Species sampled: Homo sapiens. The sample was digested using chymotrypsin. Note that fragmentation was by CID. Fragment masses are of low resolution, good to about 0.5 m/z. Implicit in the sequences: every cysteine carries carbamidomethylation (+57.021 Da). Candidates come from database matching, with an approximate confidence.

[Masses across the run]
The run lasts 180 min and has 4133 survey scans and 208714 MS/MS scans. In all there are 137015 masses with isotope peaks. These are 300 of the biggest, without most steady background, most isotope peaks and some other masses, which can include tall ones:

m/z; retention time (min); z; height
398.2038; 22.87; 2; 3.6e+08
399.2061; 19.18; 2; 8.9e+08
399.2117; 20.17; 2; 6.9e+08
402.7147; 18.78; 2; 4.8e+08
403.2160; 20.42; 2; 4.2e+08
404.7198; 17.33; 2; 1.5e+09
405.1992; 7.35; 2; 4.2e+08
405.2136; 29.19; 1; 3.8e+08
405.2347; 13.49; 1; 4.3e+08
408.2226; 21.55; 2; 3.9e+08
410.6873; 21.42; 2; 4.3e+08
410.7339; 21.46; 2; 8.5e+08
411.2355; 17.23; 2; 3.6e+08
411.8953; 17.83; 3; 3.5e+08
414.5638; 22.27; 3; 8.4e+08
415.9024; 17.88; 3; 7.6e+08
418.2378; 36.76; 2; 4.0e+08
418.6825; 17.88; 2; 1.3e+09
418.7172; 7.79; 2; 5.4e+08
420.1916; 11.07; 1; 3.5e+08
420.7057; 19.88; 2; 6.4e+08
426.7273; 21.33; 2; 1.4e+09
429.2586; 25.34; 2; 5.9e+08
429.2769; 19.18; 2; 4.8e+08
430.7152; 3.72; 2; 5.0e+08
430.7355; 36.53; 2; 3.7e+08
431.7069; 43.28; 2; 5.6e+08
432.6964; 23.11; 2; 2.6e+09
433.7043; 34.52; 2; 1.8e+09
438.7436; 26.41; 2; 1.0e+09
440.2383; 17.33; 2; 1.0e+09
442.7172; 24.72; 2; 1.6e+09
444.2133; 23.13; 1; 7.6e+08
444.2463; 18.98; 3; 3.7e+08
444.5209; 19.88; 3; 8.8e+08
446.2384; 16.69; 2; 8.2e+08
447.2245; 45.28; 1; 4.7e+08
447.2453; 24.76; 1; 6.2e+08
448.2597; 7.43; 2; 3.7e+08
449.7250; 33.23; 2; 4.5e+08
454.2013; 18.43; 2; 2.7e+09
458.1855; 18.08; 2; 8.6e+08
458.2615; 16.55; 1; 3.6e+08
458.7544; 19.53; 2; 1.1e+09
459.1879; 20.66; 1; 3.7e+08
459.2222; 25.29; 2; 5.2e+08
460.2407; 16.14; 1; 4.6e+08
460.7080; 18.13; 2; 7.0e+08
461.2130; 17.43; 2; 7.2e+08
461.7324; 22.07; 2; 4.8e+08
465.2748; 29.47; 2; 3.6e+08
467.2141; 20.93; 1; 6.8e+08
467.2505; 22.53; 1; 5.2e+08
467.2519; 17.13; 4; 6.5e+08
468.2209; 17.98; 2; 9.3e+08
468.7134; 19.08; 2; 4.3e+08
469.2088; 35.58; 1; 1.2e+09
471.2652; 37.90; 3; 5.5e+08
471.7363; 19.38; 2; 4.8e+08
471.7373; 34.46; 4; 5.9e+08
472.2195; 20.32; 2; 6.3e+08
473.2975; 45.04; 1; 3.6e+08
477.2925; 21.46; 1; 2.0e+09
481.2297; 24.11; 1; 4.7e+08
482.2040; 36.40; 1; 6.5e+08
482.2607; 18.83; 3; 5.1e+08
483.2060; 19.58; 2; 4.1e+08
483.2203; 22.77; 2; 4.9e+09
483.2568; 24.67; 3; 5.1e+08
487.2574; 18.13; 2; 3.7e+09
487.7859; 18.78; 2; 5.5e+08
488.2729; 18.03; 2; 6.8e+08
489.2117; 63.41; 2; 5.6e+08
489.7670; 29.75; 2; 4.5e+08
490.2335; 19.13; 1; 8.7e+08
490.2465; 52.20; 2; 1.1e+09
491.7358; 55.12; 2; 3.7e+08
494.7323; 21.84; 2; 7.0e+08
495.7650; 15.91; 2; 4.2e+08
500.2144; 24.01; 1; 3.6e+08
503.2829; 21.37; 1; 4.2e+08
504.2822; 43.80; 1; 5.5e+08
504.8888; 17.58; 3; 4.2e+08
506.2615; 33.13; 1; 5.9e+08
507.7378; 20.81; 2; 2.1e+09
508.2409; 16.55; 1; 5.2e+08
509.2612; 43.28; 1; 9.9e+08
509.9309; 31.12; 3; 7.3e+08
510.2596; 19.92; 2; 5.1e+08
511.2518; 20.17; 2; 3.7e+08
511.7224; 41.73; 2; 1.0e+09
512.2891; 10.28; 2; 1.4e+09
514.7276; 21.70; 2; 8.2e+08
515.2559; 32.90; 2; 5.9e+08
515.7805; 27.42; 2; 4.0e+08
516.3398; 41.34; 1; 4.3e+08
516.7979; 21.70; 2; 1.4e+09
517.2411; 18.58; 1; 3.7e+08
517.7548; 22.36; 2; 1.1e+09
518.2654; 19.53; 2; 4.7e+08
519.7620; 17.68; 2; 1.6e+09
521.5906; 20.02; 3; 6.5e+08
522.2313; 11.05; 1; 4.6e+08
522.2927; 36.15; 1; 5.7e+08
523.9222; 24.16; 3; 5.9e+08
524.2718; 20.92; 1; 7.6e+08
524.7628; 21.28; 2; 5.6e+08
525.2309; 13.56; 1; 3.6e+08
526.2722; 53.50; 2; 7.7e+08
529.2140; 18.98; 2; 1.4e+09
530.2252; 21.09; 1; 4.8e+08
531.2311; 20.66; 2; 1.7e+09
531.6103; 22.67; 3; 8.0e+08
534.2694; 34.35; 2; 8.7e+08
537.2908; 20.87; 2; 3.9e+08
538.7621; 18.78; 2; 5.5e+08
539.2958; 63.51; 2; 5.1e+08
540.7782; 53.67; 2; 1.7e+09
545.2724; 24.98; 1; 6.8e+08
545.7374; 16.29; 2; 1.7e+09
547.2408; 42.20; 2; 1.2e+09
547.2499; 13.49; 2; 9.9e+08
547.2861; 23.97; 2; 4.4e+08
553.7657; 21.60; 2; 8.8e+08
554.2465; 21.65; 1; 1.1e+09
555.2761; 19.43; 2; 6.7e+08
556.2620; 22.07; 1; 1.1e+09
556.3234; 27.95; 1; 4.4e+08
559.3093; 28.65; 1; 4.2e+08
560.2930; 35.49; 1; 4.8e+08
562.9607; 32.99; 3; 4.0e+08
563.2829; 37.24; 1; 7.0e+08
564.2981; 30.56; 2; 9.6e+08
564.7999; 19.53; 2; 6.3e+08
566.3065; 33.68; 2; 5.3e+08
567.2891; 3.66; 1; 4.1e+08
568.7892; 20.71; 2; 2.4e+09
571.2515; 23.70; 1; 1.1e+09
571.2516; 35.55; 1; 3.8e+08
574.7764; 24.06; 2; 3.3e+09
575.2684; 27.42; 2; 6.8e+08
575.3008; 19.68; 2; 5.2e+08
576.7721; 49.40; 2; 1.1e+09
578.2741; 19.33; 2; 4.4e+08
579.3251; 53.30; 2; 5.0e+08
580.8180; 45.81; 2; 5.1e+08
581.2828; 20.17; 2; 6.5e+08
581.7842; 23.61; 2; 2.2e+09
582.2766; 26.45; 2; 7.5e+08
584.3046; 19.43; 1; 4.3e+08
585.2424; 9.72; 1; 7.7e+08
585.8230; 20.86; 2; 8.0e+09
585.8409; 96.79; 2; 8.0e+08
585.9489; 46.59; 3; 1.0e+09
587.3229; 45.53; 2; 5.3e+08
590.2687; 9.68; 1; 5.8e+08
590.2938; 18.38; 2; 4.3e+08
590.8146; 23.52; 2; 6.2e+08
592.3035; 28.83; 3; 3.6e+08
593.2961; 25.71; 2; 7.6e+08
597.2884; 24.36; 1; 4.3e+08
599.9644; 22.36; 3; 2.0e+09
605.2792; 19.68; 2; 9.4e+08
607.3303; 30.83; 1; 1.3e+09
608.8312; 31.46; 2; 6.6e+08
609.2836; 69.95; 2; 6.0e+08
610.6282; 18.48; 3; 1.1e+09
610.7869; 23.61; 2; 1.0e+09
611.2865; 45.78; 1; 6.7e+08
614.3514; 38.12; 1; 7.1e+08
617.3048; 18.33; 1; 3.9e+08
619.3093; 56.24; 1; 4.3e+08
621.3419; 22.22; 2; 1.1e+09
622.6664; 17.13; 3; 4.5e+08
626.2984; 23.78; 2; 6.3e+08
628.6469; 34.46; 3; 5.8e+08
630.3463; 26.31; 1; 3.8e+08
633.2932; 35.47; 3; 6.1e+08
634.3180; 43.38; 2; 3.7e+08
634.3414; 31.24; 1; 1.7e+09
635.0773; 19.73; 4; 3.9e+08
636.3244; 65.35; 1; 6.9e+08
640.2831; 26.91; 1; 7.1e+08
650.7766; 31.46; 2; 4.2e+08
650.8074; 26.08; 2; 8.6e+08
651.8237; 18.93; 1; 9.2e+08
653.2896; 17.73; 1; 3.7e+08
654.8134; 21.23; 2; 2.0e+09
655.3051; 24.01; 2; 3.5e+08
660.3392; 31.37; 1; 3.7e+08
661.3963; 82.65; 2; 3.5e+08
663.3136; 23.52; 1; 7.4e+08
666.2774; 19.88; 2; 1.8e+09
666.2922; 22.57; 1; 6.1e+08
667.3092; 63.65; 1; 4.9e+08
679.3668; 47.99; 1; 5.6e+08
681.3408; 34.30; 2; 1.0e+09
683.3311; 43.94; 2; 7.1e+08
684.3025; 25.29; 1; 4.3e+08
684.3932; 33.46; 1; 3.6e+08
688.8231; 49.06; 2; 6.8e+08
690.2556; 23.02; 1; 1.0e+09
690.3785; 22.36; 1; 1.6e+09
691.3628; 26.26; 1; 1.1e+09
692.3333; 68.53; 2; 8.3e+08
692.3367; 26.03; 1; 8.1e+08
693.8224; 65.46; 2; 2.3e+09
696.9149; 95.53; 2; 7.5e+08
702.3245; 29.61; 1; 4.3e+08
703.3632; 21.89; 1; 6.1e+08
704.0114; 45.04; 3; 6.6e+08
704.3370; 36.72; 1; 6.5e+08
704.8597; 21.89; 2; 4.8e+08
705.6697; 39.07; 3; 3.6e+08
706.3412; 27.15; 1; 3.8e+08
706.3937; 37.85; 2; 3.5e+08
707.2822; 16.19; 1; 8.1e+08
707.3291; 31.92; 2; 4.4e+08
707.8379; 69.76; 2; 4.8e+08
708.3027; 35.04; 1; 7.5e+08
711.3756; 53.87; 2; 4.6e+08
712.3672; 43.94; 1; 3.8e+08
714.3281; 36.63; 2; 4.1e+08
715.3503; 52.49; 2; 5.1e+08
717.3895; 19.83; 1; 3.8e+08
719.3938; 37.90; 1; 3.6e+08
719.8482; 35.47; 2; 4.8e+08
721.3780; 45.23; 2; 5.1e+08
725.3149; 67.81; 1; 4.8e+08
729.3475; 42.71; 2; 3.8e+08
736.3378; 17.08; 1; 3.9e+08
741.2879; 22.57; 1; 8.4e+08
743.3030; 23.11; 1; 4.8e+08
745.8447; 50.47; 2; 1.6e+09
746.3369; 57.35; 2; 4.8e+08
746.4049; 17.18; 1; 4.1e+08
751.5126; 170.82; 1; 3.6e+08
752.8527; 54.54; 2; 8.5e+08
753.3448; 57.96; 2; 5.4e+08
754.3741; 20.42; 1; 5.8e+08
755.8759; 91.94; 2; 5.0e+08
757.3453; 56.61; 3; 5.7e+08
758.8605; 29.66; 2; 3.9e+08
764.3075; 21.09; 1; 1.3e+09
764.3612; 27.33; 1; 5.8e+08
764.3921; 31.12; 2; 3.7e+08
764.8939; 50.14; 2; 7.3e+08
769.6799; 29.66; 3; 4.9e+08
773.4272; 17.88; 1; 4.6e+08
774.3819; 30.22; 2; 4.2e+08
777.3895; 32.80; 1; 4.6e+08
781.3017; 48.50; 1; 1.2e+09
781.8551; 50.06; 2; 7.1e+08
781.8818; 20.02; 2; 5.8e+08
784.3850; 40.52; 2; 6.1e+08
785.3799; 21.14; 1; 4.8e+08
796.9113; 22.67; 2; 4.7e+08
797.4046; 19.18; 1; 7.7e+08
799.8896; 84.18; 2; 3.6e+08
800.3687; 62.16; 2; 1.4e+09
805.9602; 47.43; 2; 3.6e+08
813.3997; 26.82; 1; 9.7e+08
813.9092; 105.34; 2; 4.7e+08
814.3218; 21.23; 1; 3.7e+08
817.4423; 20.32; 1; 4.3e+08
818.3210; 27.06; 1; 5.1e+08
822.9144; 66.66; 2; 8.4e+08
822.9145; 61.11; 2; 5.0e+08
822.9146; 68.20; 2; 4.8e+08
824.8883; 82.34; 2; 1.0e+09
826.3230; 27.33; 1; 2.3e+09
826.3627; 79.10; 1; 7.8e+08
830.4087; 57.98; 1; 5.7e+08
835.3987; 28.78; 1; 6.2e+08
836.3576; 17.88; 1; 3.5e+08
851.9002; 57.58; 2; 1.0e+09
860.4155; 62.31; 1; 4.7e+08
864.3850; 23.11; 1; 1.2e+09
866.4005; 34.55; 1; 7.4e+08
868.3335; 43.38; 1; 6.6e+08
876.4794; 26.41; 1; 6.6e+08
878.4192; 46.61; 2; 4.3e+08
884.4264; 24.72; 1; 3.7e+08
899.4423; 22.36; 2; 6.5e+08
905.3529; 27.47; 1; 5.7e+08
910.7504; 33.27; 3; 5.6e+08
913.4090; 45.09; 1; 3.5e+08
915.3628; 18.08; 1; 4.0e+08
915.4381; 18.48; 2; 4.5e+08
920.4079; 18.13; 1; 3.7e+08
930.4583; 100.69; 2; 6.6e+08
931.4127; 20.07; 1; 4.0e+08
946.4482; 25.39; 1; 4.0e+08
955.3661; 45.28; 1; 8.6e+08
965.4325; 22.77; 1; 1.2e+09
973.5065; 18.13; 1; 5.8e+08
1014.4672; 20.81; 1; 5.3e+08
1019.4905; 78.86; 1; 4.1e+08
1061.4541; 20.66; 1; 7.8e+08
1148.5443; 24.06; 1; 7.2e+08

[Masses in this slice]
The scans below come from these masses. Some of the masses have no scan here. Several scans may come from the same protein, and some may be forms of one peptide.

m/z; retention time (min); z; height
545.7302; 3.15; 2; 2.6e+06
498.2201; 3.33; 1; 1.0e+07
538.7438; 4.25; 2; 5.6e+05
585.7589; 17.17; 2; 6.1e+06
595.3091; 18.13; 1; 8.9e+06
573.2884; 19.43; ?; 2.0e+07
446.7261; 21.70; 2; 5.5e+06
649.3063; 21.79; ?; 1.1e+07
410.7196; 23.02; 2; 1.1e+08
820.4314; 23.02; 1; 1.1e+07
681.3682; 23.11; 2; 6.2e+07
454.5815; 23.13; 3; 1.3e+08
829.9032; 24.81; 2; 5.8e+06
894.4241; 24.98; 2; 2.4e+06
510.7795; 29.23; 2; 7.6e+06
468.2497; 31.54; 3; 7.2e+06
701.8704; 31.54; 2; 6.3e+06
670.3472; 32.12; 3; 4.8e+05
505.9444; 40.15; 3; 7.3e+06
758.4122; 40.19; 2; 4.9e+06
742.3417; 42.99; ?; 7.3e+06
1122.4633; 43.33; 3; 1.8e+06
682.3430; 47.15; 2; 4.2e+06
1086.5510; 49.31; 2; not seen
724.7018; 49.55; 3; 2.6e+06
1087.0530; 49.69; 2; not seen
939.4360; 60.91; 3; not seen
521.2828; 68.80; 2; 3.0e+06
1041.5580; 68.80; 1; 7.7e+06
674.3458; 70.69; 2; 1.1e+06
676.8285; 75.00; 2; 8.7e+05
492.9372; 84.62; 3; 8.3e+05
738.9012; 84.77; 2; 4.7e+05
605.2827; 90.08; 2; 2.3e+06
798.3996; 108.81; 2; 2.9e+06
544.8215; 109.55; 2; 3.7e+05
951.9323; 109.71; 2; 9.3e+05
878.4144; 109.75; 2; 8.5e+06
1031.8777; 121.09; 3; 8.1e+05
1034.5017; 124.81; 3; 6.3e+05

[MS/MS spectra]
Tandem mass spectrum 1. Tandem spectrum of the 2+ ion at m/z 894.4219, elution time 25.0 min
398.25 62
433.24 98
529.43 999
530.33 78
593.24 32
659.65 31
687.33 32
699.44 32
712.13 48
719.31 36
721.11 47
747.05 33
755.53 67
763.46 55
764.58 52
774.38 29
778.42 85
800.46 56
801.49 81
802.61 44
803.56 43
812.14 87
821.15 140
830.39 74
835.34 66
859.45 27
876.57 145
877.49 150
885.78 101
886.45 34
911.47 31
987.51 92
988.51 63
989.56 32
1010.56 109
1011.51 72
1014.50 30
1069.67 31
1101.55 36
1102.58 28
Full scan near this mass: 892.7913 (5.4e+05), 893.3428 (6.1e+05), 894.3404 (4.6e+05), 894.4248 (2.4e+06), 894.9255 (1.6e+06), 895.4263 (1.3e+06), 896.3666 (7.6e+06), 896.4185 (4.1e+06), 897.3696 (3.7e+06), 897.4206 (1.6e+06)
Peak identities: 778.42 -> y9 | 877.49 -> y10 | 1014.50 -> y11 | 1101.55 -> y12 | 687.33 -> b6 | 774.38 -> b7 | 911.47 -> b8 | 1010.56 -> b9 | 821.15 -> b17++ | 859.45 -> y10-H2O | 812.14 -> b17-H2O++ | 1069.67 -> a10 | 885.78 -> precursor-H2O++ | 1011.51 -> b9 isotope | 1102.58 -> y12 isotope
Best hit: NTEDKVSHVSTGGGASLE
Reliability: good
Close rivals: none in contention

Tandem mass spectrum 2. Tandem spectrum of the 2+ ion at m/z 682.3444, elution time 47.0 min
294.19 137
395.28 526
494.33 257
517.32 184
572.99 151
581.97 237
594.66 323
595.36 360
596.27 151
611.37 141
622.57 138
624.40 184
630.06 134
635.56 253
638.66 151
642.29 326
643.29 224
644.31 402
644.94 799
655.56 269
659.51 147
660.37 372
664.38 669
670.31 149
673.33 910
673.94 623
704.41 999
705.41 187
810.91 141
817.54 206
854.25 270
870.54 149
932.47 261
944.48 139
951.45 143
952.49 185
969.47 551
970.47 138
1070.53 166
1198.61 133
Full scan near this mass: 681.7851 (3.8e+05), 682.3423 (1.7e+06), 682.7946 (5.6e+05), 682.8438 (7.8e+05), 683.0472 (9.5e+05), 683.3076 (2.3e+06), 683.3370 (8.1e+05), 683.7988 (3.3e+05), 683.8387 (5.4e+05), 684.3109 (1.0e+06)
Peak identities: 294.19 -> y2 | 395.28 -> y3 | 494.33 -> y4 | 704.41 -> y6 | 817.54 -> y7 | 932.47 -> y8 | 581.97 -> y10++ | 660.37 -> b6 | 870.54 -> b8 | 969.47 -> b9 | 1070.53 -> b10 | 1198.61 -> b11 | 572.99 -> y10-H2O++ | 642.29 -> b6-H2O | 951.45 -> b9-H2O | 952.49 -> b9-NH3 | 673.33 -> precursor-H2O++ | 705.41 -> y6 isotope | 970.47 -> b9 isotope
Best hit: SNTEDLPLVTKM[Oxidation]
Reliability: firm
Close rivals: none in contention

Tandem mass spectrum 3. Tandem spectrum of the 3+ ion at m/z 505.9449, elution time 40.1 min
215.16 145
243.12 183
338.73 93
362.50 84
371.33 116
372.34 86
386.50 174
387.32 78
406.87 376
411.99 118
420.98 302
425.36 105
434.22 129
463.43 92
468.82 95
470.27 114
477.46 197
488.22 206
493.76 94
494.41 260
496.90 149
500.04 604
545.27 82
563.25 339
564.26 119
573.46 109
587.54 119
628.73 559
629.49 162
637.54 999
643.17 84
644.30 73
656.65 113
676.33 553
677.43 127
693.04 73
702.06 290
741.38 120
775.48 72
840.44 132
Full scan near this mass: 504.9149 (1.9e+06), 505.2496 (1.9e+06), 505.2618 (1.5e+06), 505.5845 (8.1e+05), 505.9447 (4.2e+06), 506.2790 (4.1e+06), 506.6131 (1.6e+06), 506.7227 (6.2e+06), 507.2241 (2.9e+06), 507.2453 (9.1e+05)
Peak identities: 434.22 -> y3 | 563.25 -> y4 | 676.33 -> y5 | 338.73 -> y5++ | 775.48 -> y6 | 573.46 -> y9++ | 637.54 -> y10++ | 702.06 -> y11++ | 243.12 -> b2 | 741.38 -> b6 | 371.33 -> b6++ | 840.44 -> b7 | 420.98 -> b7++ | 477.46 -> b8++ | 656.65 -> b11++ | 545.27 -> y4-H2O | 693.04 -> y11-H2O++ | 215.16 -> a2 | 500.04 -> precursor-H2O+++ | 564.26 -> y4 isotope | 677.43 -> y5 isotope
Best hit: LEQQNKVLETKW
Reliability: firm
Close rivals: none in contention

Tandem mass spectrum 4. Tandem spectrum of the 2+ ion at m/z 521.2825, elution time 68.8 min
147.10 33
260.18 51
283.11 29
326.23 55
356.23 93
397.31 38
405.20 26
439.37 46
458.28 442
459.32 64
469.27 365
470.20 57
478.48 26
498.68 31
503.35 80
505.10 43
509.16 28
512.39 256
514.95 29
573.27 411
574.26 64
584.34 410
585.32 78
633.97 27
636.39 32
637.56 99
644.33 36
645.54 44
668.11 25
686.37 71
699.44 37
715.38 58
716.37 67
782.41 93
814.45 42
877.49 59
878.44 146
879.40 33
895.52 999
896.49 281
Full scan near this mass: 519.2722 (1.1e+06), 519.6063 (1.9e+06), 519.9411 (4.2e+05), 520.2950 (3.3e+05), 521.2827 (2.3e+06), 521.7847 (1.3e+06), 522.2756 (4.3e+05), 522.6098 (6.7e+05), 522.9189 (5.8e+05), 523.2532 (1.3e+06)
Peak identities: 147.10 -> y1 | 260.18 -> y2 | 458.28 -> y4 | 573.27 -> y5 | 686.37 -> y6 | 814.45 -> y7 | 356.23 -> b3 | 469.27 -> b4 | 584.34 -> b5 | 782.41 -> b7 | 895.52 -> b8 | 877.49 -> b8-H2O | 878.44 -> b8-NH3 | 512.39 -> precursor-H2O++ | 459.32 -> y4 isotope | 470.20 -> b4 isotope | 574.26 -> y5 isotope | 585.32 -> b5 isotope | 879.40 -> b8-NH3 isotope | 896.49 -> b8 isotope
Best hit: NLQIDPTIQ
Reliability: firm
Close rivals: none in contention

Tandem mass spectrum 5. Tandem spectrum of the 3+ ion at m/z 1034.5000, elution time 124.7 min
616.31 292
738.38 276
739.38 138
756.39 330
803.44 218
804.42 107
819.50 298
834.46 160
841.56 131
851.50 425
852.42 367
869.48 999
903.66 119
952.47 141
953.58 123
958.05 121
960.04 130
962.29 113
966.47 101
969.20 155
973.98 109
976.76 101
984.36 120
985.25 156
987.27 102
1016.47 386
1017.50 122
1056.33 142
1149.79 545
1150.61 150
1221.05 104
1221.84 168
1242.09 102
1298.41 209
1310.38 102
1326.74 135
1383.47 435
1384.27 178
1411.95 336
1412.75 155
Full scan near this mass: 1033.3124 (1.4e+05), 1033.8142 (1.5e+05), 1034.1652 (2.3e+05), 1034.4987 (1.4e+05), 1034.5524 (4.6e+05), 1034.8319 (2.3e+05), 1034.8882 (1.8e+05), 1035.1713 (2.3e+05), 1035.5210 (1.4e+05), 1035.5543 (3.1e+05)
Peak identities: 803.44 -> y8 | 1016.47 -> y18++ | 1221.05 -> y22++ | 987.27 -> b17++ | 1149.79 -> b20++ | 1298.41 -> b23++ | 1326.74 -> b24++ | 1383.47 -> b25++ | 1411.95 -> b26++ | 973.98 -> b27+++ | 869.48 -> b15-H2O++ or y16-H2O++ | 804.42 -> y8 isotope
Best hit: SNTEDLPLVTKM[Oxidation]CHIGCPDIPSLGLGPY at M+1
Reliability: good
Close rivals: none in contention

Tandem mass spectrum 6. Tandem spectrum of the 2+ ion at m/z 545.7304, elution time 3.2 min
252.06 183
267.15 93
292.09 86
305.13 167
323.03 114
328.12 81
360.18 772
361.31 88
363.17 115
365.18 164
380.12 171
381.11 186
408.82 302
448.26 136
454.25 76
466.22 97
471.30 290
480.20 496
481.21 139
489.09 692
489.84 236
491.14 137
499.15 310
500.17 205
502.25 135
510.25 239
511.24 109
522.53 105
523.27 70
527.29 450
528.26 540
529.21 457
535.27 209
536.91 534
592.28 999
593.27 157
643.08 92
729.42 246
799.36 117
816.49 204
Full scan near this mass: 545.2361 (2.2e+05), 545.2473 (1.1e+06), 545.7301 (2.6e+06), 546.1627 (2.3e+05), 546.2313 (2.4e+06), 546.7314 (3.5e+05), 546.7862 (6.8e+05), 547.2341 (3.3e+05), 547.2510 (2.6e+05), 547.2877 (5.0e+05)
Peak identities: 292.09 -> y2 | 448.26 -> y3 | 535.27 -> y4 | 592.28 -> y5 | 729.42 -> y6 | 365.18 -> y6++ | 816.49 -> y7 | 408.82 -> y7++ | 489.09 -> y8++ | 499.15 -> b5 | 799.36 -> b8 | 536.91 -> precursor-H2O++ | 593.27 -> y5 isotope
Best hit: GGCSHGSRCL
Reliability: firm
Close rivals: none in contention

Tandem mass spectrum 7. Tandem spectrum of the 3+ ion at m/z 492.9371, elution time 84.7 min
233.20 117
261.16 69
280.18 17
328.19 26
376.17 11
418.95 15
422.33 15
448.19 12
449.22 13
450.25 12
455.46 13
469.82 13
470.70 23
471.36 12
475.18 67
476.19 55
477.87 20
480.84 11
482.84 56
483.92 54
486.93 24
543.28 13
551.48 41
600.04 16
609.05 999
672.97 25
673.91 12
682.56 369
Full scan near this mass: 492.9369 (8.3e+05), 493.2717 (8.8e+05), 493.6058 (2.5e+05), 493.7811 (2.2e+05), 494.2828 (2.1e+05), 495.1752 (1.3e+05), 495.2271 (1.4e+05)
Peak identities: 551.48 -> y10++ | 609.05 -> y11++ | 682.56 -> y12++ | 261.16 -> b2 | 477.87 -> y9-H2O++ | 233.20 -> a2
Best hit: LFDEEGAKIVKDL
Reliability: good
Close rivals: LFDEEGAKIVKDI - speculative
These differ only by I and L, which have the same mass.

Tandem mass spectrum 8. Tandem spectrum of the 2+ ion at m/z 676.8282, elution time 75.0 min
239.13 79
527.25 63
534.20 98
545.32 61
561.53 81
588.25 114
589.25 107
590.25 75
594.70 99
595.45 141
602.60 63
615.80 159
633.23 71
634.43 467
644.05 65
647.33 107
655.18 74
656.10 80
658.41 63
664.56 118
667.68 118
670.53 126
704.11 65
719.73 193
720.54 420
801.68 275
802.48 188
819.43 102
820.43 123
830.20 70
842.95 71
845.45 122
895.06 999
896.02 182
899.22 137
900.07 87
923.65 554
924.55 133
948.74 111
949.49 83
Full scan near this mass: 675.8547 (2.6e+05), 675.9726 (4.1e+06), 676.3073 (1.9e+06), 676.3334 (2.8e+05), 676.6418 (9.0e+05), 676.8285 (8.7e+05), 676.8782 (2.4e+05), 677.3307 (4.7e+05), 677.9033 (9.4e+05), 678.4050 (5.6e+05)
Peak identities: 534.20 -> y5 | 647.33 -> y6 | 633.23 -> y11++ | 819.43 -> b7 | 949.49 -> a9 | 667.68 -> precursor-H2O++
Best hit: SLDYQVITGGHY
Reliability: tentative
Close rivals: EYALRSVEGNGTG - speculative
More than one peptide fits the precursor and some of the fragments.

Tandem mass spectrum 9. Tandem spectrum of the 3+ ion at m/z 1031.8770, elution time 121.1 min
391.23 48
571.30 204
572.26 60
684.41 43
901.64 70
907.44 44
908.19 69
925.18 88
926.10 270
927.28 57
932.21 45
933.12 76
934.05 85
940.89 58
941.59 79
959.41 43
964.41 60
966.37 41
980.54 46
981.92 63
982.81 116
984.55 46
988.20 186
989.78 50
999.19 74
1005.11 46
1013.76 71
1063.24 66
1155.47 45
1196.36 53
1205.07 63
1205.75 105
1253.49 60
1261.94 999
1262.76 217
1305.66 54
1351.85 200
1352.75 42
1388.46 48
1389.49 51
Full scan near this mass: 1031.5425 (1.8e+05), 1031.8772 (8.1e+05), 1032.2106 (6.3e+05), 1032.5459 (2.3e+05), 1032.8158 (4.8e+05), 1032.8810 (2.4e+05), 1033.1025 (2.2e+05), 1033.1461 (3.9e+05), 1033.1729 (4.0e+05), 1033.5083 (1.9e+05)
Peak identities: 571.30 -> y6 | 684.41 -> y7 | 1063.24 -> b21++ | 1205.07 -> b24++ | 1261.94 -> b25++ | 1388.46 -> b28++ | 926.10 -> b28+++ | 933.12 -> b19-H2O++ | 988.20 -> b30+++ or y30-NH3+++ | 572.26 -> y6 isotope
Best hit: NTEDKVSHVSTGGGASLELLEGKVLPGVDAL at M+1
Reliability: tentative
Close rivals: none in contention

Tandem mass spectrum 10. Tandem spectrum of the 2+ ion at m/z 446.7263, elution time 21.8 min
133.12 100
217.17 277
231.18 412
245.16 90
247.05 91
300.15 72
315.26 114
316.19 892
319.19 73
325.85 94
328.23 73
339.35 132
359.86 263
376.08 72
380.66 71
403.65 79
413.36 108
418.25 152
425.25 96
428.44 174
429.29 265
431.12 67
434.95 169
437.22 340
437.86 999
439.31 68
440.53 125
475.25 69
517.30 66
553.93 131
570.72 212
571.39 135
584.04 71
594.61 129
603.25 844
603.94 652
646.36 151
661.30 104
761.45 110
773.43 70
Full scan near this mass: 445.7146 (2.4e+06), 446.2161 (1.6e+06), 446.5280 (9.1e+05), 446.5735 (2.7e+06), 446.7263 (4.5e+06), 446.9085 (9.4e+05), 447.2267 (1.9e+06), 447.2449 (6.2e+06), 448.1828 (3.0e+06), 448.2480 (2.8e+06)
Peak identities: 319.19 -> y3 | 418.25 -> y4 | 517.30 -> y5 | 646.36 -> y6 | 761.45 -> y7 | 247.05 -> b2 | 376.08 -> b3 | 475.25 -> b4 | 773.43 -> b7 | 437.86 -> precursor-H2O++
Best hit: MDEVVKAT
Reliability: firm
Close rivals: none in contention

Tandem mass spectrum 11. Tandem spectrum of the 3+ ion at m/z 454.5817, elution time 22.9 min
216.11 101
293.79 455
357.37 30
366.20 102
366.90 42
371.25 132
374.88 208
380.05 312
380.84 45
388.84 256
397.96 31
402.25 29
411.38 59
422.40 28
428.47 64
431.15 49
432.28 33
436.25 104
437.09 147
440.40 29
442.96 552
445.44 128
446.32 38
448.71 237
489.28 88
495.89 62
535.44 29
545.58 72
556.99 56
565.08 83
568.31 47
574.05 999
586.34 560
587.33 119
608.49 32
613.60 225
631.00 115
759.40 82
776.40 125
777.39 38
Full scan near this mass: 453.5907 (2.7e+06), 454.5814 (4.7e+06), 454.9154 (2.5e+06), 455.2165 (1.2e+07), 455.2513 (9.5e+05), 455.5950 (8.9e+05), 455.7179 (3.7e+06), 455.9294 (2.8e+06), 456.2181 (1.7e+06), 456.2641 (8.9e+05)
Peak identities: 402.25 -> y3 | 489.28 -> y4 | 586.34 -> y5 | 293.79 -> y5++ | 495.89 -> y8++ | 545.58 -> y9++ | 574.05 -> y10++ | 631.00 -> y11++ | 216.11 -> b2 | 776.40 -> b7 | 388.84 -> b7++ | 437.09 -> b8++ | 608.49 -> b11++ | 568.31 -> y5-H2O | 448.71 -> precursor-H2O+++ | 587.33 -> y5 isotope | 777.39 -> b7 isotope
Best hit: TNGVRTFPSVRQ
Reliability: firm
Close rivals: none in contention

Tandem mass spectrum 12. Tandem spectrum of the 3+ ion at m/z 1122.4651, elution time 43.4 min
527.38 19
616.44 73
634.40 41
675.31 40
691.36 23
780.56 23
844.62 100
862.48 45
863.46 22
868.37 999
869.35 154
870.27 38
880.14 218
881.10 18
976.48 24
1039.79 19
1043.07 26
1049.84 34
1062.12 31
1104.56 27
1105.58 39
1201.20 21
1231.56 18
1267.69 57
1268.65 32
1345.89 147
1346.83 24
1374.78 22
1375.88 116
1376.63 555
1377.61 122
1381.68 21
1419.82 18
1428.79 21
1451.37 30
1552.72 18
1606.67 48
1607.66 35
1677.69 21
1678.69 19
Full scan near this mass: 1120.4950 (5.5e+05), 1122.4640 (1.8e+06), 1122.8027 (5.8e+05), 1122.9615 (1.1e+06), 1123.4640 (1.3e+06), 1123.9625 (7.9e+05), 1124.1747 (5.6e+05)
Peak identities: 675.31 -> y7 | 1606.67 -> y14 | 1677.69 -> y15 | 527.38 -> b5 | 1231.56 -> b11 | 616.44 -> b11++ | 780.56 -> b14++ | 844.62 -> b15++ | 880.14 -> b16++ | 1201.20 -> b21++ | 1345.89 -> b23++ | 1451.37 -> b26++ | 1607.66 -> y14 isotope | 1678.69 -> y15 isotope
Best hit: RLAADGRSCEDPCAQAPCEQQCEPGGPQGY at M+1
Reliability: fair
Close rivals: RLAADGRSCEDPCAQ[Deamidated]APCEQQCEPGGPQGY - speculative; RLAADGRSCEDPCAQAPCEQQ[Deamidated]CEPGGPQGY - speculative; RLAADGRSCEDPCAQAPCEQ[Deamidated]QCEPGGPQGY - speculative

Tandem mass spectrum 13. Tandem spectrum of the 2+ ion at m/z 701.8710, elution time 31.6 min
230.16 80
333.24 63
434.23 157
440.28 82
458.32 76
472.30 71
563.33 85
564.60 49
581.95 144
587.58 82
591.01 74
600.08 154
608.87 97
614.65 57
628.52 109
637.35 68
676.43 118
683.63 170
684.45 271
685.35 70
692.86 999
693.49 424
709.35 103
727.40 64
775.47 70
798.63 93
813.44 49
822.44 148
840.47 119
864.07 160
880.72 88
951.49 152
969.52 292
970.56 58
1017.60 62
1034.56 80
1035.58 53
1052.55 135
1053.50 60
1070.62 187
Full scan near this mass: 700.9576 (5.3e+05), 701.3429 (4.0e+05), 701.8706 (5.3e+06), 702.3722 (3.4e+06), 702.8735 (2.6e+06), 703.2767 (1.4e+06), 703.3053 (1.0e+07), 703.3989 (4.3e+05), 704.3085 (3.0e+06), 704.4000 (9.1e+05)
Compared with scan 3, this peptide measures about 113.09 Da lighter. Shared peaks include scan 3's y3, y4, y5, y6 and y10++. Shifted by that mass, divided by the ion's charge: scan 3's b7 to 727.40 (b6 here), b11++ to 600.08 (b10++ here).
Peak identities: 333.24 -> y2 | 434.23 -> y3 | 563.33 -> y4 | 676.43 -> y5 | 775.47 -> y6 | 1017.60 -> y8 | 637.35 -> y10++ | 727.40 -> b6 | 840.47 -> b7 | 969.52 -> b8 | 1070.62 -> b9 | 600.08 -> b10++ | 709.35 -> b6-H2O | 822.44 -> b7-H2O | 951.49 -> b8-H2O | 1052.55 -> b9-H2O | 230.16 -> a2 | 472.30 -> a4 | 628.52 -> y10-H2O++ or b5 | 692.86 -> precursor-H2O++ | 970.56 -> b8 isotope
Best hit: EQQNKVLETKW
Reliability: firm
Close rivals: none in contention

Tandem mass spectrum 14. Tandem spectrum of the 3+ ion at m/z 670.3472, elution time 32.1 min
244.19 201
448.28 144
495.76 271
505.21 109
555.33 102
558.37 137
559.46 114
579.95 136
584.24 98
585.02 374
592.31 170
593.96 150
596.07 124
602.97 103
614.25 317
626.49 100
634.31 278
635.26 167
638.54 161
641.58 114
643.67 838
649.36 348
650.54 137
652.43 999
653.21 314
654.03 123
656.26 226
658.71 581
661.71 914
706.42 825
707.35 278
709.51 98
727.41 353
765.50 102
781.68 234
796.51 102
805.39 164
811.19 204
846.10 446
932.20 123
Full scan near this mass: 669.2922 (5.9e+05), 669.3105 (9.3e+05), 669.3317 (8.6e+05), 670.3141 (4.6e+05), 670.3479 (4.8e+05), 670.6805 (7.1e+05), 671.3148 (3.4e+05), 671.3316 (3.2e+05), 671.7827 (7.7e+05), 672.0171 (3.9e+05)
Peak identities: 448.28 -> y4 | 592.31 -> y6 | 649.36 -> y7 | 706.42 -> y8 | 805.39 -> y9 | 641.58 -> y22+++ | 602.97 -> b14++ | 652.43 -> b15++ | 709.51 -> b17++ | 781.68 -> b19++ | 932.20 -> b22++ | 244.19 -> b3-H2O | 593.96 -> b14-H2O++ | 650.54 -> y7 isotope | 707.35 -> y8 isotope
Best hit: SSSSGRAIGGGLSSVGGGSSTIK
Reliability: good
Close rivals: none in contention

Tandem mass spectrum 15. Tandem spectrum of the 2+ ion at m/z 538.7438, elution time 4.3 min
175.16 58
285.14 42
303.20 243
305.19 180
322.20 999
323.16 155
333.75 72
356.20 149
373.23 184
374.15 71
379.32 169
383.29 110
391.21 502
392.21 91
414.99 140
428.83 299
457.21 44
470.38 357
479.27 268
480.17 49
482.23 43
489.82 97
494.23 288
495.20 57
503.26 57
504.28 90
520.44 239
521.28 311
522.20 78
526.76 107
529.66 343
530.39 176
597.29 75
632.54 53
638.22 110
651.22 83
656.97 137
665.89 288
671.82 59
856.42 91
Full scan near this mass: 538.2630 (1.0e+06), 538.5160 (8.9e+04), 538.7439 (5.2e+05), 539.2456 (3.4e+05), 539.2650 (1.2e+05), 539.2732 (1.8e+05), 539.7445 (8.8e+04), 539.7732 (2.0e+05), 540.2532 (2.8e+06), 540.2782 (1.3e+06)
Peak identities: 597.29 -> b5 | 379.32 -> b6++ | 856.42 -> b7 | 428.83 -> b7++ | 479.27 -> b8++ | 529.66 -> precursor-H2O++
Best hit: RDSTHCVTT
Reliability: firm
Close rivals: none in contention

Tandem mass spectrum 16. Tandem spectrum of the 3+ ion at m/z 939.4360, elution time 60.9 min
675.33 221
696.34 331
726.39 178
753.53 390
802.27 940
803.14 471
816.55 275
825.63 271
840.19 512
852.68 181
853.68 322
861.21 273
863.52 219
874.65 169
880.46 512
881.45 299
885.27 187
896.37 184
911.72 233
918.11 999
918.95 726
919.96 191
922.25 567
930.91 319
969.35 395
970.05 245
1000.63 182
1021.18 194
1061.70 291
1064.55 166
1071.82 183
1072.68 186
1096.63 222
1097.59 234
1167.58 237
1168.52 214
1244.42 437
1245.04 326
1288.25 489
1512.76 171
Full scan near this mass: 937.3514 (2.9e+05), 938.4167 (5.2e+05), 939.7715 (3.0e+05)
Peak identities: 880.46 -> y9 | 1167.58 -> y12 | 1244.42 -> y24++ | 726.39 -> b7 | 825.63 -> b15++ | 861.21 -> b16++ | 911.72 -> b17++ | 816.55 -> b15-H2O++ | 969.35 -> b18++ or b9 | 1096.63 -> y11 or y21++ | 881.45 -> y9 isotope | 1168.52 -> y12 isotope
Best hit: NQSPVVTRSCSSSCVATDPDSIGAAHL
Reliability: good
Close rivals: none in contention

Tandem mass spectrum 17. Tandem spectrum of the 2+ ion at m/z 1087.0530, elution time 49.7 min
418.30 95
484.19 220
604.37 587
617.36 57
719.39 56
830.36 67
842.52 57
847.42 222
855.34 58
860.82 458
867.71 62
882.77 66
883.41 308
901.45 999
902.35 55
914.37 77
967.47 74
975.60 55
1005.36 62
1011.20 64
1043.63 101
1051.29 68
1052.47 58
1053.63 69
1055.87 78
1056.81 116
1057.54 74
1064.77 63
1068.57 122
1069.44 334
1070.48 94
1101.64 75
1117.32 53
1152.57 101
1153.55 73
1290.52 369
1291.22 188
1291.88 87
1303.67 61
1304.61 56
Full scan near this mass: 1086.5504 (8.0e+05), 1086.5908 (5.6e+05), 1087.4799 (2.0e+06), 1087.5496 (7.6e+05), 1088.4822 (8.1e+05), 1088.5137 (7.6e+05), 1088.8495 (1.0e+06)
Peak identities: no ion series assigned
Best hit: no confident match

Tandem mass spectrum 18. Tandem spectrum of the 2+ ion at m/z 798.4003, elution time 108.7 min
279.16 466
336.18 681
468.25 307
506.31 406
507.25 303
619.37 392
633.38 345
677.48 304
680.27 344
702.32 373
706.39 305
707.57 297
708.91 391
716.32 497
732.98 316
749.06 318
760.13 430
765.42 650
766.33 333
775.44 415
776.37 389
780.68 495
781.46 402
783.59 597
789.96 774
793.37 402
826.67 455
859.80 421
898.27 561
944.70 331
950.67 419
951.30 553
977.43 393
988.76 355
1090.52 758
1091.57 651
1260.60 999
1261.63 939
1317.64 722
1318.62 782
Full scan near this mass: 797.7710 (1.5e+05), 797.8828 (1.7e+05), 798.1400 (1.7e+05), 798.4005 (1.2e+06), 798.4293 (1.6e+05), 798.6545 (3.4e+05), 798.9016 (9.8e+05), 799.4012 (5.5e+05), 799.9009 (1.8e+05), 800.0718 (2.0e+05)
Peak identities: 279.16 -> y2 | 336.18 -> y3 | 506.31 -> y5 | 619.37 -> y6 | 706.39 -> y7 | 468.25 -> b4 | 680.27 -> b6 | 793.37 -> b7 | 977.43 -> b9 | 1090.52 -> b10 | 1260.60 -> b12 | 1317.64 -> b13 | 1091.57 -> b10 isotope | 1261.63 -> b12 isotope
Best hit: HIGCPDIPSLGLGPY
Reliability: firm
Close rivals: none in contention

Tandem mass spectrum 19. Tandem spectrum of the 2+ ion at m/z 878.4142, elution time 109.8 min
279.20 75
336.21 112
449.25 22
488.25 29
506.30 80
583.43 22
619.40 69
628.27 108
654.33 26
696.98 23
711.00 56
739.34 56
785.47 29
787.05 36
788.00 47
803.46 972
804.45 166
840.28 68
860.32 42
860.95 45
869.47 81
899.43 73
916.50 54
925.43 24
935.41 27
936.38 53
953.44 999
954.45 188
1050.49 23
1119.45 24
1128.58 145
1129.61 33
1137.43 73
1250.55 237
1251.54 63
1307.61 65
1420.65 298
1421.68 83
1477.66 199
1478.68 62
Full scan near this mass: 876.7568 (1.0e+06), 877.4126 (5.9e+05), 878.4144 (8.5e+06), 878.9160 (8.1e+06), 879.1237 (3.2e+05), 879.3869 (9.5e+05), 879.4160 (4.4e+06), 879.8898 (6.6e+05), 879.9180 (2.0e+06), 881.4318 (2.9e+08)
Compared with scan 18, the neutral mass is about 160.03 Da heavier. Recurring here: scan 18's y2, y3, y5 and y6. Shifted by that mass: scan 18's b4 to 628.27 (b5 here), b6 to 840.28 (b7 here), b7 to 953.44 (b8 here), b9 to 1137.43 (b10 here), b10 to 1250.55 (b11 here).
Peak identities: 279.20 -> y2 | 336.21 -> y3 | 449.25 -> y4 | 506.30 -> y5 | 619.40 -> y6 | 803.46 -> y8 | 916.50 -> y9 | 1128.58 -> y11 | 628.27 -> b5 | 840.28 -> b7 | 953.44 -> b8 | 1050.49 -> b9 | 1137.43 -> b10 | 1250.55 -> b11 | 1307.61 -> b12 | 654.33 -> b12++ | 1420.65 -> b13 | 711.00 -> b13++ | 1477.66 -> b14 | 739.34 -> b14++ | 788.00 -> b15++ | 488.25 -> y5-H2O | 785.47 -> y8-H2O | 935.41 -> b8-H2O | 936.38 -> b8-NH3 | 1119.45 -> b10-H2O | 925.43 -> a8 | 869.47 -> precursor-H2O++ | 804.45 -> y8 isotope | 954.45 -> b8 isotope | 1129.61 -> y11 isotope | 1251.54 -> b11 isotope | 1421.68 -> b13 isotope | 1478.68 -> b14 isotope
Best hit: CHIGCPDIPSLGLGPY
Reliability: firm
Close rivals: none in contention

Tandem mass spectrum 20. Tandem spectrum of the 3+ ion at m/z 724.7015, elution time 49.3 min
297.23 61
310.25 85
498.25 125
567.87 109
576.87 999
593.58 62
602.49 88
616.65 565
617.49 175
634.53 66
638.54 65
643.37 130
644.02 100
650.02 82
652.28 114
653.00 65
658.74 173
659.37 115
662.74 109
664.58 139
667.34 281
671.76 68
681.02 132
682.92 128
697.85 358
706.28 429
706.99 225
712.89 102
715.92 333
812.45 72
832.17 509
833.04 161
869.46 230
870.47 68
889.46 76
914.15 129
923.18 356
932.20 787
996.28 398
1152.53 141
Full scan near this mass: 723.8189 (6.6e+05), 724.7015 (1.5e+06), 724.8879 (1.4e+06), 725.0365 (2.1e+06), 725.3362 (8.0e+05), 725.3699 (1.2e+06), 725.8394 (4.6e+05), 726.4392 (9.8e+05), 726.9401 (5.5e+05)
Compared with scan 14, this peptide measures about 163.06 Da heavier. The peaks in common include that scan's b15++ and b22++. Shifted by that mass: scan 14's y7 to 812.45 (y8 here), y8 to 869.46 (y9 here).
Peak identities: 310.25 -> y2 | 812.45 -> y8 | 869.46 -> y9 | 652.28 -> b15++ | 681.02 -> b16++ | 932.20 -> b22++ | 996.28 -> b23++ | 664.58 -> b23+++ | 643.37 -> b15-H2O++ | 671.76 -> b16-H2O++ | 923.18 -> b22-H2O++ | 889.46 -> a11 | 870.47 -> y9 isotope
Best hit: SSSSGRAIGGGLSSVGGGSSTIKY
Reliability: tentative
Close rivals: none in contention

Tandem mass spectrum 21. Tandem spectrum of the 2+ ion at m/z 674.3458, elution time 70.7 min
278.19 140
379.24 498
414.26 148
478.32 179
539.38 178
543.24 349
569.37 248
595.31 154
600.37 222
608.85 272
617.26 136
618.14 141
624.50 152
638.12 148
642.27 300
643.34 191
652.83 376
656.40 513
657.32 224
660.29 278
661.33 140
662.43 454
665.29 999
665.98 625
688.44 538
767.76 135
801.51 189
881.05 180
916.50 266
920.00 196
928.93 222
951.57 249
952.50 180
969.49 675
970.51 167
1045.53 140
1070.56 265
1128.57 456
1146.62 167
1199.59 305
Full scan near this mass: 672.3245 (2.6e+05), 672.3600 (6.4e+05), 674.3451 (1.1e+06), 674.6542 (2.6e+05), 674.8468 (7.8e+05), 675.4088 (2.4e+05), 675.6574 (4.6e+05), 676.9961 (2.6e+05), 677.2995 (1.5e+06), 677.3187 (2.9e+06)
Compared with scan 2, the neutral mass is about 16.00 Da lighter. The peaks in common include that scan's b6, b9 and b10. Moved by the same mass: that scan's y2 to 278.19, y3 to 379.24, y4 to 478.32, y6 to 688.44, y7 to 801.51.
Peak identities: 278.19 -> y2 | 379.24 -> y3 | 478.32 -> y4 | 688.44 -> y6 | 801.51 -> y7 | 916.50 -> y8 | 1045.53 -> y9 | 1146.62 -> y10 | 660.29 -> b6 | 969.49 -> b9 | 1070.56 -> b10 | 414.26 -> b4-H2O | 642.27 -> b6-H2O | 951.57 -> b9-H2O | 665.29 -> precursor-H2O++ | 661.33 -> b6 isotope | 970.51 -> b9 isotope
Best hit: SNTEDLPLVTKM
Reliability: firm
Close rivals: none in contention

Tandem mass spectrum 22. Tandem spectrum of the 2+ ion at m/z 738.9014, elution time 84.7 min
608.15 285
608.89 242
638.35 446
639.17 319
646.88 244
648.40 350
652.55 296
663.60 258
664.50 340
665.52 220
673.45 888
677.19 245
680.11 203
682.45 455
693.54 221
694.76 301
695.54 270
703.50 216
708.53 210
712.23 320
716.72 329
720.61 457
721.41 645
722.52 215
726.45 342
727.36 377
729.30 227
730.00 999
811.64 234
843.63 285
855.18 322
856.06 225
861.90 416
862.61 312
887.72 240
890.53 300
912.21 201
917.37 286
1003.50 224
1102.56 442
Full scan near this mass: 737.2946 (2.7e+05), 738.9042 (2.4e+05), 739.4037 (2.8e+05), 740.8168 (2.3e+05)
Peak identities: 843.63 -> y8 | 608.89 -> y11++ | 682.45 -> y12++ | 890.53 -> b8 | 1003.50 -> b9 | 1102.56 -> b10 | 730.00 -> precursor-H2O++
Best hit: LFDEEGAKIVKDL
Reliability: good
Close rivals: LFDEEGAKIVKDI - speculative
These differ only by I and L, which have the same mass.

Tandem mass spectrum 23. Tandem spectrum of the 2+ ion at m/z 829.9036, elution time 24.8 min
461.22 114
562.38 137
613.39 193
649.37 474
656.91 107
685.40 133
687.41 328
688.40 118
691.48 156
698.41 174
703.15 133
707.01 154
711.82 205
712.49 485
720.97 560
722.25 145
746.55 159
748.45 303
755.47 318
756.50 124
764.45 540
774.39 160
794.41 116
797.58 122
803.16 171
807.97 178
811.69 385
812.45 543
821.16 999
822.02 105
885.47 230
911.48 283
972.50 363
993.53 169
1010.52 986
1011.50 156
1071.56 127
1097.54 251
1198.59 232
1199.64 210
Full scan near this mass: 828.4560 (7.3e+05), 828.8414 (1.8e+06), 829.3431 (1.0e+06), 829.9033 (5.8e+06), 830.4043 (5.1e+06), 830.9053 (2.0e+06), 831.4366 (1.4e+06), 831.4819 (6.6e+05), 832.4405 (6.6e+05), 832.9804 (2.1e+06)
Relative to scan 1, this peptide measures about 129.04 Da lighter. Shared peaks include scan 1's b6, b7, b8 and b9. Shifted by that mass: scan 1's y9 to 649.37 (y8 here), y10 to 748.45 (y9 here), y11 to 885.47 (y10 here), y12 to 972.50 (y11 here).
Peak identities: 461.22 -> y6 | 562.38 -> y7 | 649.37 -> y8 | 748.45 -> y9 | 885.47 -> y10 | 972.50 -> y11 | 1071.56 -> y12 | 1199.64 -> y13 | 687.41 -> b6 | 774.39 -> b7 | 911.48 -> b8 | 1010.52 -> b9 | 1097.54 -> b10 | 1198.59 -> b11 | 656.91 -> b13++ | 685.40 -> b14++ | 720.97 -> b15++ | 993.53 -> b9-NH3 | 821.16 -> precursor-H2O++ | 688.40 -> b6 isotope | 1011.50 -> b9 isotope
Best hit: NTEDKVSHVSTGGGASL
Reliability: firm
Close rivals: none in contention

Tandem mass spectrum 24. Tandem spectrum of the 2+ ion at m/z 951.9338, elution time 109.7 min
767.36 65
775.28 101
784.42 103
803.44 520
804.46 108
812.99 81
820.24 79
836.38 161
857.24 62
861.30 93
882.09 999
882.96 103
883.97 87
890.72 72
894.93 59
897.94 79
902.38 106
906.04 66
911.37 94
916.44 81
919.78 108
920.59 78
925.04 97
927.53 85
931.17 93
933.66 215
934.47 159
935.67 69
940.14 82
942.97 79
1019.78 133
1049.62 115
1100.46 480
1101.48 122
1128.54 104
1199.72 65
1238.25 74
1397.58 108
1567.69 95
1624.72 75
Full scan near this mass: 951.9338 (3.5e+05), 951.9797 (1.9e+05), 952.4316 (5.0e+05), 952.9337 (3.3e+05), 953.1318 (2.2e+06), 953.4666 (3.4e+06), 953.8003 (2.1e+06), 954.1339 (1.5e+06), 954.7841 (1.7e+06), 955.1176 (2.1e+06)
Against scan 19, the neutral mass is about 147.04 Da heavier. Recurring here: scan 19's y8, y9 and y11. Shifted by that mass, divided by the ion's charge: that scan's b5 to 775.28 (b6 here), b8 to 1100.46 (b9 here), b11 to 1397.58 (b12 here), b13 to 1567.69 (b14 here), b13++ to 784.42 (b14++ here).
Peak identities: 803.44 -> y8 | 916.44 -> y9 | 1128.54 -> y11 | 775.28 -> b6 | 1100.46 -> b9 | 1397.58 -> b12 | 1567.69 -> b14 | 784.42 -> b14++ | 1624.72 -> b15 | 812.99 -> b15++ | 942.97 -> precursor-H2O++ | 804.46 -> y8 isotope | 1101.48 -> b9 isotope
Best hit: M[Oxidation]CHIGCPDIPSLGLGPY
Reliability: good
Close rivals: none in contention

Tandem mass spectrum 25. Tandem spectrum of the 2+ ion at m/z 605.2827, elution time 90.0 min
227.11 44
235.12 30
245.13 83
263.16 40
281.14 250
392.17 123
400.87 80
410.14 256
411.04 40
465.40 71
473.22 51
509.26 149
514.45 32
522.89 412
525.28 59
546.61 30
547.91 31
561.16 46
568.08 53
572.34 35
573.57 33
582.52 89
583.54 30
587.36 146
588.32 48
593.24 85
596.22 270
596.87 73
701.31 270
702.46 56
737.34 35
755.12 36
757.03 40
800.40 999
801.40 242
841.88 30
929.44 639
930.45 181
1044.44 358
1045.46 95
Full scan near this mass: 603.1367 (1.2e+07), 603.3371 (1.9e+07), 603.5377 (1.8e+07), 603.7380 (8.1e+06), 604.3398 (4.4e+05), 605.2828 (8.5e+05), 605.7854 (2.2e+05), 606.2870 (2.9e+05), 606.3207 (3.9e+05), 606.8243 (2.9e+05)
Peak identities: 281.14 -> y2 | 410.14 -> y3 | 509.26 -> y4 | 737.34 -> y6 | 473.22 -> b4 | 701.31 -> b6 | 800.40 -> b7 | 929.44 -> b8 | 1044.44 -> b9 | 522.89 -> b9++ | 263.16 -> y2-H2O | 392.17 -> y3-H2O | 596.22 -> precursor-H2O++ | 411.04 -> y3 isotope | 702.46 -> b6 isotope | 801.40 -> b7 isotope | 930.45 -> b8 isotope | 1045.46 -> b9 isotope
Best hit: RGMQDLVEDF
Reliability: firm
Close rivals: none in contention

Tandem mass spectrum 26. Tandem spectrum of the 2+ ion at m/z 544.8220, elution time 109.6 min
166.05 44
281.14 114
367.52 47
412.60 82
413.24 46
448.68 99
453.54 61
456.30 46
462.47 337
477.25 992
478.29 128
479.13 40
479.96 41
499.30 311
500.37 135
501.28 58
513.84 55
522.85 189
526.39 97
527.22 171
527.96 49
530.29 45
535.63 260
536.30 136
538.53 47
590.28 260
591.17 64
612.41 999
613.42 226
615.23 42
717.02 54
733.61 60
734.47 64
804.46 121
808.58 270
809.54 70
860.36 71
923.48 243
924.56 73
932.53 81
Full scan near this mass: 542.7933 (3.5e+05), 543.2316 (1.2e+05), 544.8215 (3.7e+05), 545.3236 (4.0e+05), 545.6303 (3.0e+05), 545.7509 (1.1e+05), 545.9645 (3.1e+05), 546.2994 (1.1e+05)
Peak identities: 166.05 -> y1 | 281.14 -> y2 | 477.25 -> y4 | 590.28 -> y5 | 804.46 -> y7 | 932.53 -> y8 | 499.30 -> b5 | 612.41 -> b6 | 808.58 -> b8 | 923.48 -> b9 | 462.47 -> b9++ | 535.63 -> precursor-H2O++ | 478.29 -> y4 isotope | 500.37 -> b5 isotope | 591.17 -> y5 isotope | 613.42 -> b6 isotope | 809.54 -> b8 isotope | 924.56 -> b9 isotope
Best hit: GVKITLPVDF
Reliability: firm
Close rivals: none in contention

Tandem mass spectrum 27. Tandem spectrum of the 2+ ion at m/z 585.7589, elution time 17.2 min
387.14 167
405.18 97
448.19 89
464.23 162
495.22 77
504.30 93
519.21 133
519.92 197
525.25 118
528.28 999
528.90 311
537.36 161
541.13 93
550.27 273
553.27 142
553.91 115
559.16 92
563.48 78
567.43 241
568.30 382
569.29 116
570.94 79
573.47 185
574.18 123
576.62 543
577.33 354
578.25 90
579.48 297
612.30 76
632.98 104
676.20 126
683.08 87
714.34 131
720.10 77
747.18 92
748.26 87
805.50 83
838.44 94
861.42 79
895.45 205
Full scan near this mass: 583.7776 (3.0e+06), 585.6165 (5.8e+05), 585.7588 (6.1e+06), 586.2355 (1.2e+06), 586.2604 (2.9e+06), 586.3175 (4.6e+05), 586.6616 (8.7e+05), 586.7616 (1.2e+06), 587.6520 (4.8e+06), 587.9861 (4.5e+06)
Peak identities: 525.25 -> y4 | 612.30 -> y5 | 838.44 -> y7 | 895.45 -> y8 | 448.19 -> y8++ | 528.28 -> y9++ | 559.16 -> b5 | 861.42 -> b8 | 495.22 -> b9++ | 541.13 -> b5-H2O | 576.62 -> precursor-H2O++
Best hit: DCGPESSKKY
Reliability: firm
Close rivals: none in contention

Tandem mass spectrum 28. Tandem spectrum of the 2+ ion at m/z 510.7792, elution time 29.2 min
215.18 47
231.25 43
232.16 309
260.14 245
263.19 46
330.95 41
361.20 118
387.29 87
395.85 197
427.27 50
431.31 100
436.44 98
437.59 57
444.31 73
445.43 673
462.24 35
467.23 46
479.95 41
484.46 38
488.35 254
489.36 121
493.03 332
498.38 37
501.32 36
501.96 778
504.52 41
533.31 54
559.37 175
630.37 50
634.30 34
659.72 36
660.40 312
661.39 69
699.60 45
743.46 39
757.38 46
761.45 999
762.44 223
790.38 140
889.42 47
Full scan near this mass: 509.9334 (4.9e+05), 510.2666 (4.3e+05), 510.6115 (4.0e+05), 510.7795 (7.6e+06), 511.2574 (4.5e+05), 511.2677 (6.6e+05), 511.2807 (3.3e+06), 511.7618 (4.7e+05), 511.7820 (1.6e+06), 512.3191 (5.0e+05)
Peak identities: 231.25 -> y2 | 387.29 -> y3 | 488.35 -> y4 | 559.37 -> y5 | 660.40 -> y6 | 330.95 -> y6++ | 761.45 -> y7 | 260.14 -> b2 | 361.20 -> b3 | 462.24 -> b4 | 533.31 -> b5 | 634.30 -> b6 | 790.38 -> b7 | 395.85 -> b7++ | 889.42 -> b8 | 445.43 -> b8++ | 743.46 -> y7-H2O | 444.31 -> b4-H2O | 436.44 -> b8-H2O++ | 232.16 -> a2 | 501.96 -> precursor-H2O++ | 661.39 -> y6 isotope | 762.44 -> y7 isotope
Best hit: CVTTATRVL
Reliability: firm
Close rivals: none in contention

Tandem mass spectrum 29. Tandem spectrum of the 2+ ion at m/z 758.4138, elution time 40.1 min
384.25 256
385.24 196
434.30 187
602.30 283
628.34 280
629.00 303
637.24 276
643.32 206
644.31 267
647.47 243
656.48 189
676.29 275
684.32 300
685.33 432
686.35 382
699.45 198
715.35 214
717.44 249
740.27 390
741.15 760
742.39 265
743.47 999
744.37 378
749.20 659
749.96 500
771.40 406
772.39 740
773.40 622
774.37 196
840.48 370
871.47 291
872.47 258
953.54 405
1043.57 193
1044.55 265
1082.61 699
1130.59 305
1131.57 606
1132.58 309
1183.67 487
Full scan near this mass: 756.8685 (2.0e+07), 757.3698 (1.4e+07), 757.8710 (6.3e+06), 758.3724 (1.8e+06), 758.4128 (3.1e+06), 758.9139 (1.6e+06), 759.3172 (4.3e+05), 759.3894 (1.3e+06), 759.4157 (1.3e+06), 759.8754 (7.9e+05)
Same neutral mass as scan 3, in a different charge state and at about the same time. Shared peaks include that scan's b7, b11++, y3, y5 and y10++.
Peak identities: 434.30 -> y3 | 676.29 -> y5 | 637.24 -> y10++ | 840.48 -> b7 | 953.54 -> b8 | 1082.61 -> b9 | 1183.67 -> b10 | 656.48 -> b11++ | 628.34 -> y10-H2O++ | 749.20 -> precursor-H2O++
Best hit: LEQQNKVLETKW
Reliability: firm
Close rivals: none in contention

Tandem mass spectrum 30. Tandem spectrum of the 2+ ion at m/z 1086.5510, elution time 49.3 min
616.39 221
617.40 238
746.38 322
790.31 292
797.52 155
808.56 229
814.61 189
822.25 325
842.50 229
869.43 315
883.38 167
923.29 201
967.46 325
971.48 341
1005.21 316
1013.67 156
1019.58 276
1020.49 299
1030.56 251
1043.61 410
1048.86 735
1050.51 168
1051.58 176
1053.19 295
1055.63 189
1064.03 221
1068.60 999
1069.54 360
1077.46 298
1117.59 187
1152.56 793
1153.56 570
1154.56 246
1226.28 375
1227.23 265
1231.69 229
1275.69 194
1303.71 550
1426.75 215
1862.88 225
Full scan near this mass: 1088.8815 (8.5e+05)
Peak identities: 869.43 -> y9 | 1055.63 -> y11 | 1426.75 -> y16 | 746.38 -> b8 | 1030.56 -> b12 | 1117.59 -> b13 | 1303.71 -> b15 | 1862.88 -> b22 | 616.39 -> b7-NH3 | 842.50 -> b10-H2O | 1013.67 -> b12-NH3 | 1275.69 -> a15 | 1077.46 -> precursor-H2O++
Best hit: SSSSGRAIGGGLSSVGGGSSTIKY
Reliability: tentative
Close rivals: none in contention

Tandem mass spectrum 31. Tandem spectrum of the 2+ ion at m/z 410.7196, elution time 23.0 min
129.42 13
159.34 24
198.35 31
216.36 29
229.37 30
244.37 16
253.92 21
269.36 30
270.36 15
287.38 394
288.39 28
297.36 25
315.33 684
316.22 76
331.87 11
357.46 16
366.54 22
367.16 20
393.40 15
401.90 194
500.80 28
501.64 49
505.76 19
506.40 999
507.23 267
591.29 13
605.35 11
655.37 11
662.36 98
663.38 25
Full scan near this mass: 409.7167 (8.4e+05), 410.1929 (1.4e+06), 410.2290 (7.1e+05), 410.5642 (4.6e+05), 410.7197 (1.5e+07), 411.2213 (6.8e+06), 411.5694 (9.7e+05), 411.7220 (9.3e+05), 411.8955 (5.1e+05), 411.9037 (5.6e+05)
Peak identities: 506.40 -> y4 | 253.92 -> y4++ | 662.36 -> y6 | 159.34 -> b2 | 216.36 -> b3 | 315.33 -> b4 | 198.35 -> b3-H2O | 297.36 -> b4-H2O | 401.90 -> precursor-H2O++ | 507.23 -> y4 isotope | 663.38 -> y6 isotope
Best hit: ASGVPSRF
Reliability: firm
Close rivals: none in contention

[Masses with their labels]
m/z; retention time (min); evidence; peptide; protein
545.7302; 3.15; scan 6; GGCSHGSRCL; SLURP2 (or a close relative)
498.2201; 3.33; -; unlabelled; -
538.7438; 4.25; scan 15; RDSTHCVTT; SLURP2 (or a close relative)
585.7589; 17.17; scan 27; DCGPESSKKY; PGK1
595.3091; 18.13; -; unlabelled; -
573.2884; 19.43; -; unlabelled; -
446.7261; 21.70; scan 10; MDEVVKAT; PGK1
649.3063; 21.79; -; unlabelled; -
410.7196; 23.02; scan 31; ASGVPSRF; -
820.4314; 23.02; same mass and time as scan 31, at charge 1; ASGVPSRF; -
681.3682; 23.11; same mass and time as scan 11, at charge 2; TNGVRTFPSVRQ; -
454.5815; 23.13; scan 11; TNGVRTFPSVRQ; -
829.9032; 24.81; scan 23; NTEDKVSHVSTGGGASL; PGK1 (or a close relative)
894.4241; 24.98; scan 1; NTEDKVSHVSTGGGASLE; PGK1 (or a close relative)
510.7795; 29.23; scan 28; CVTTATRVL; SLURP2 (or a close relative)
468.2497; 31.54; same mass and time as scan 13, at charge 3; EQQNKVLETKW; KRT6A (or a close relative), a contaminant
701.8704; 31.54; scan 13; EQQNKVLETKW; KRT6A (or a close relative), a contaminant
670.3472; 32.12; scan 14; SSSSGRAIGGGLSSVGGGSSTIK; KRT6A (or a close relative), a contaminant
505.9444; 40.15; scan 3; LEQQNKVLETKW; KRT6A (or a close relative), a contaminant
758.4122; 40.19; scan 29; LEQQNKVLETKW; KRT6A (or a close relative), a contaminant
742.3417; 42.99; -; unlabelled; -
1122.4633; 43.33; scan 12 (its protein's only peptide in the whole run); RLAADGRSCEDPCAQAPCEQQCEPGGPQGY at M+1 (modification uncertain); CD248 (rests on one peptide)
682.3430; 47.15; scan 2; SNTEDLPLVTKM[Oxidation]; SLURP2 (or a close relative)
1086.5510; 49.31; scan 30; SSSSGRAIGGGLSSVGGGSSTIKY (uncertain); KRT6A (or a close relative), a contaminant, if the peptide is right
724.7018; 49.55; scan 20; SSSSGRAIGGGLSSVGGGSSTIKY (uncertain); KRT6A (or a close relative), a contaminant, if the peptide is right
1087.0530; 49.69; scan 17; unlabelled; -
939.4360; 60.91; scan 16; NQSPVVTRSCSSSCVATDPDSIGAAHL; SLURP1
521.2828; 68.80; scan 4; NLQIDPTIQ; KRT6A (or a close relative), a contaminant
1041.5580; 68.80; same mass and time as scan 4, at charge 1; NLQIDPTIQ; KRT6A (or a close relative), a contaminant
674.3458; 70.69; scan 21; SNTEDLPLVTKM; SLURP2 (or a close relative)
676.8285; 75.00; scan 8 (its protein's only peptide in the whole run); SLDYQVITGGHY (only a guess); TMED3, if the peptide is right (rests on one peptide)
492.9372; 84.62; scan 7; LFDEEGAKIVKDL; PGK1 (or a close relative)
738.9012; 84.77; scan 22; LFDEEGAKIVKDL; PGK1 (or a close relative)
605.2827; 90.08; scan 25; RGMQDLVEDF; KRT6A (or a close relative), a contaminant
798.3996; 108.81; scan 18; HIGCPDIPSLGLGPY; SLURP2 (or a close relative)
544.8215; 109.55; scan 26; GVKITLPVDF; PGK1
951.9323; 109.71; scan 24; M[Oxidation]CHIGCPDIPSLGLGPY; SLURP2 (or a close relative)
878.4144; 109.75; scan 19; CHIGCPDIPSLGLGPY; SLURP2 (or a close relative)
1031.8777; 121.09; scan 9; NTEDKVSHVSTGGGASLELLEGKVLPGVDAL at M+1 (uncertain); PGK1, if the peptide is right
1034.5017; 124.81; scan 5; SNTEDLPLVTKM[Oxidation]CHIGCPDIPSLGLGPY at M+1; SLURP2 (or a close relative)

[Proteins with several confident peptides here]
- Scans 1, 7, 10, 22, 23, 26 and 27: 6 peptides of Phosphoglycerate kinase 1 (PGK1, P00558). These scans cover residues 257-269, 277-286, 315-324, 356-363 and 384-401 of its 417 residues. 3 of the peptides could also come from a close relative. Scan 9 may belong here too.
- Scans 2, 5, 6, 15, 18, 19, 21, 24 and 28: 8 peptides of Secreted Ly-6/uPAR domain-containing protein 2 (SLURP2, P0DP57). These scans cover residues 32-83 of its 97 residues. Each could also come from a close relative.
- Scans 3, 4, 13, 14, 25 and 29: 5 peptides of Keratin, type II cytoskeletal 6A (KRT6A, P02538), a common contaminant. These scans cover residues 149-157, 184-195, 240-249 and 528-550 of its 564 residues. 3 of the peptides could also come from a close relative. Scans 20 and 30 may belong here too.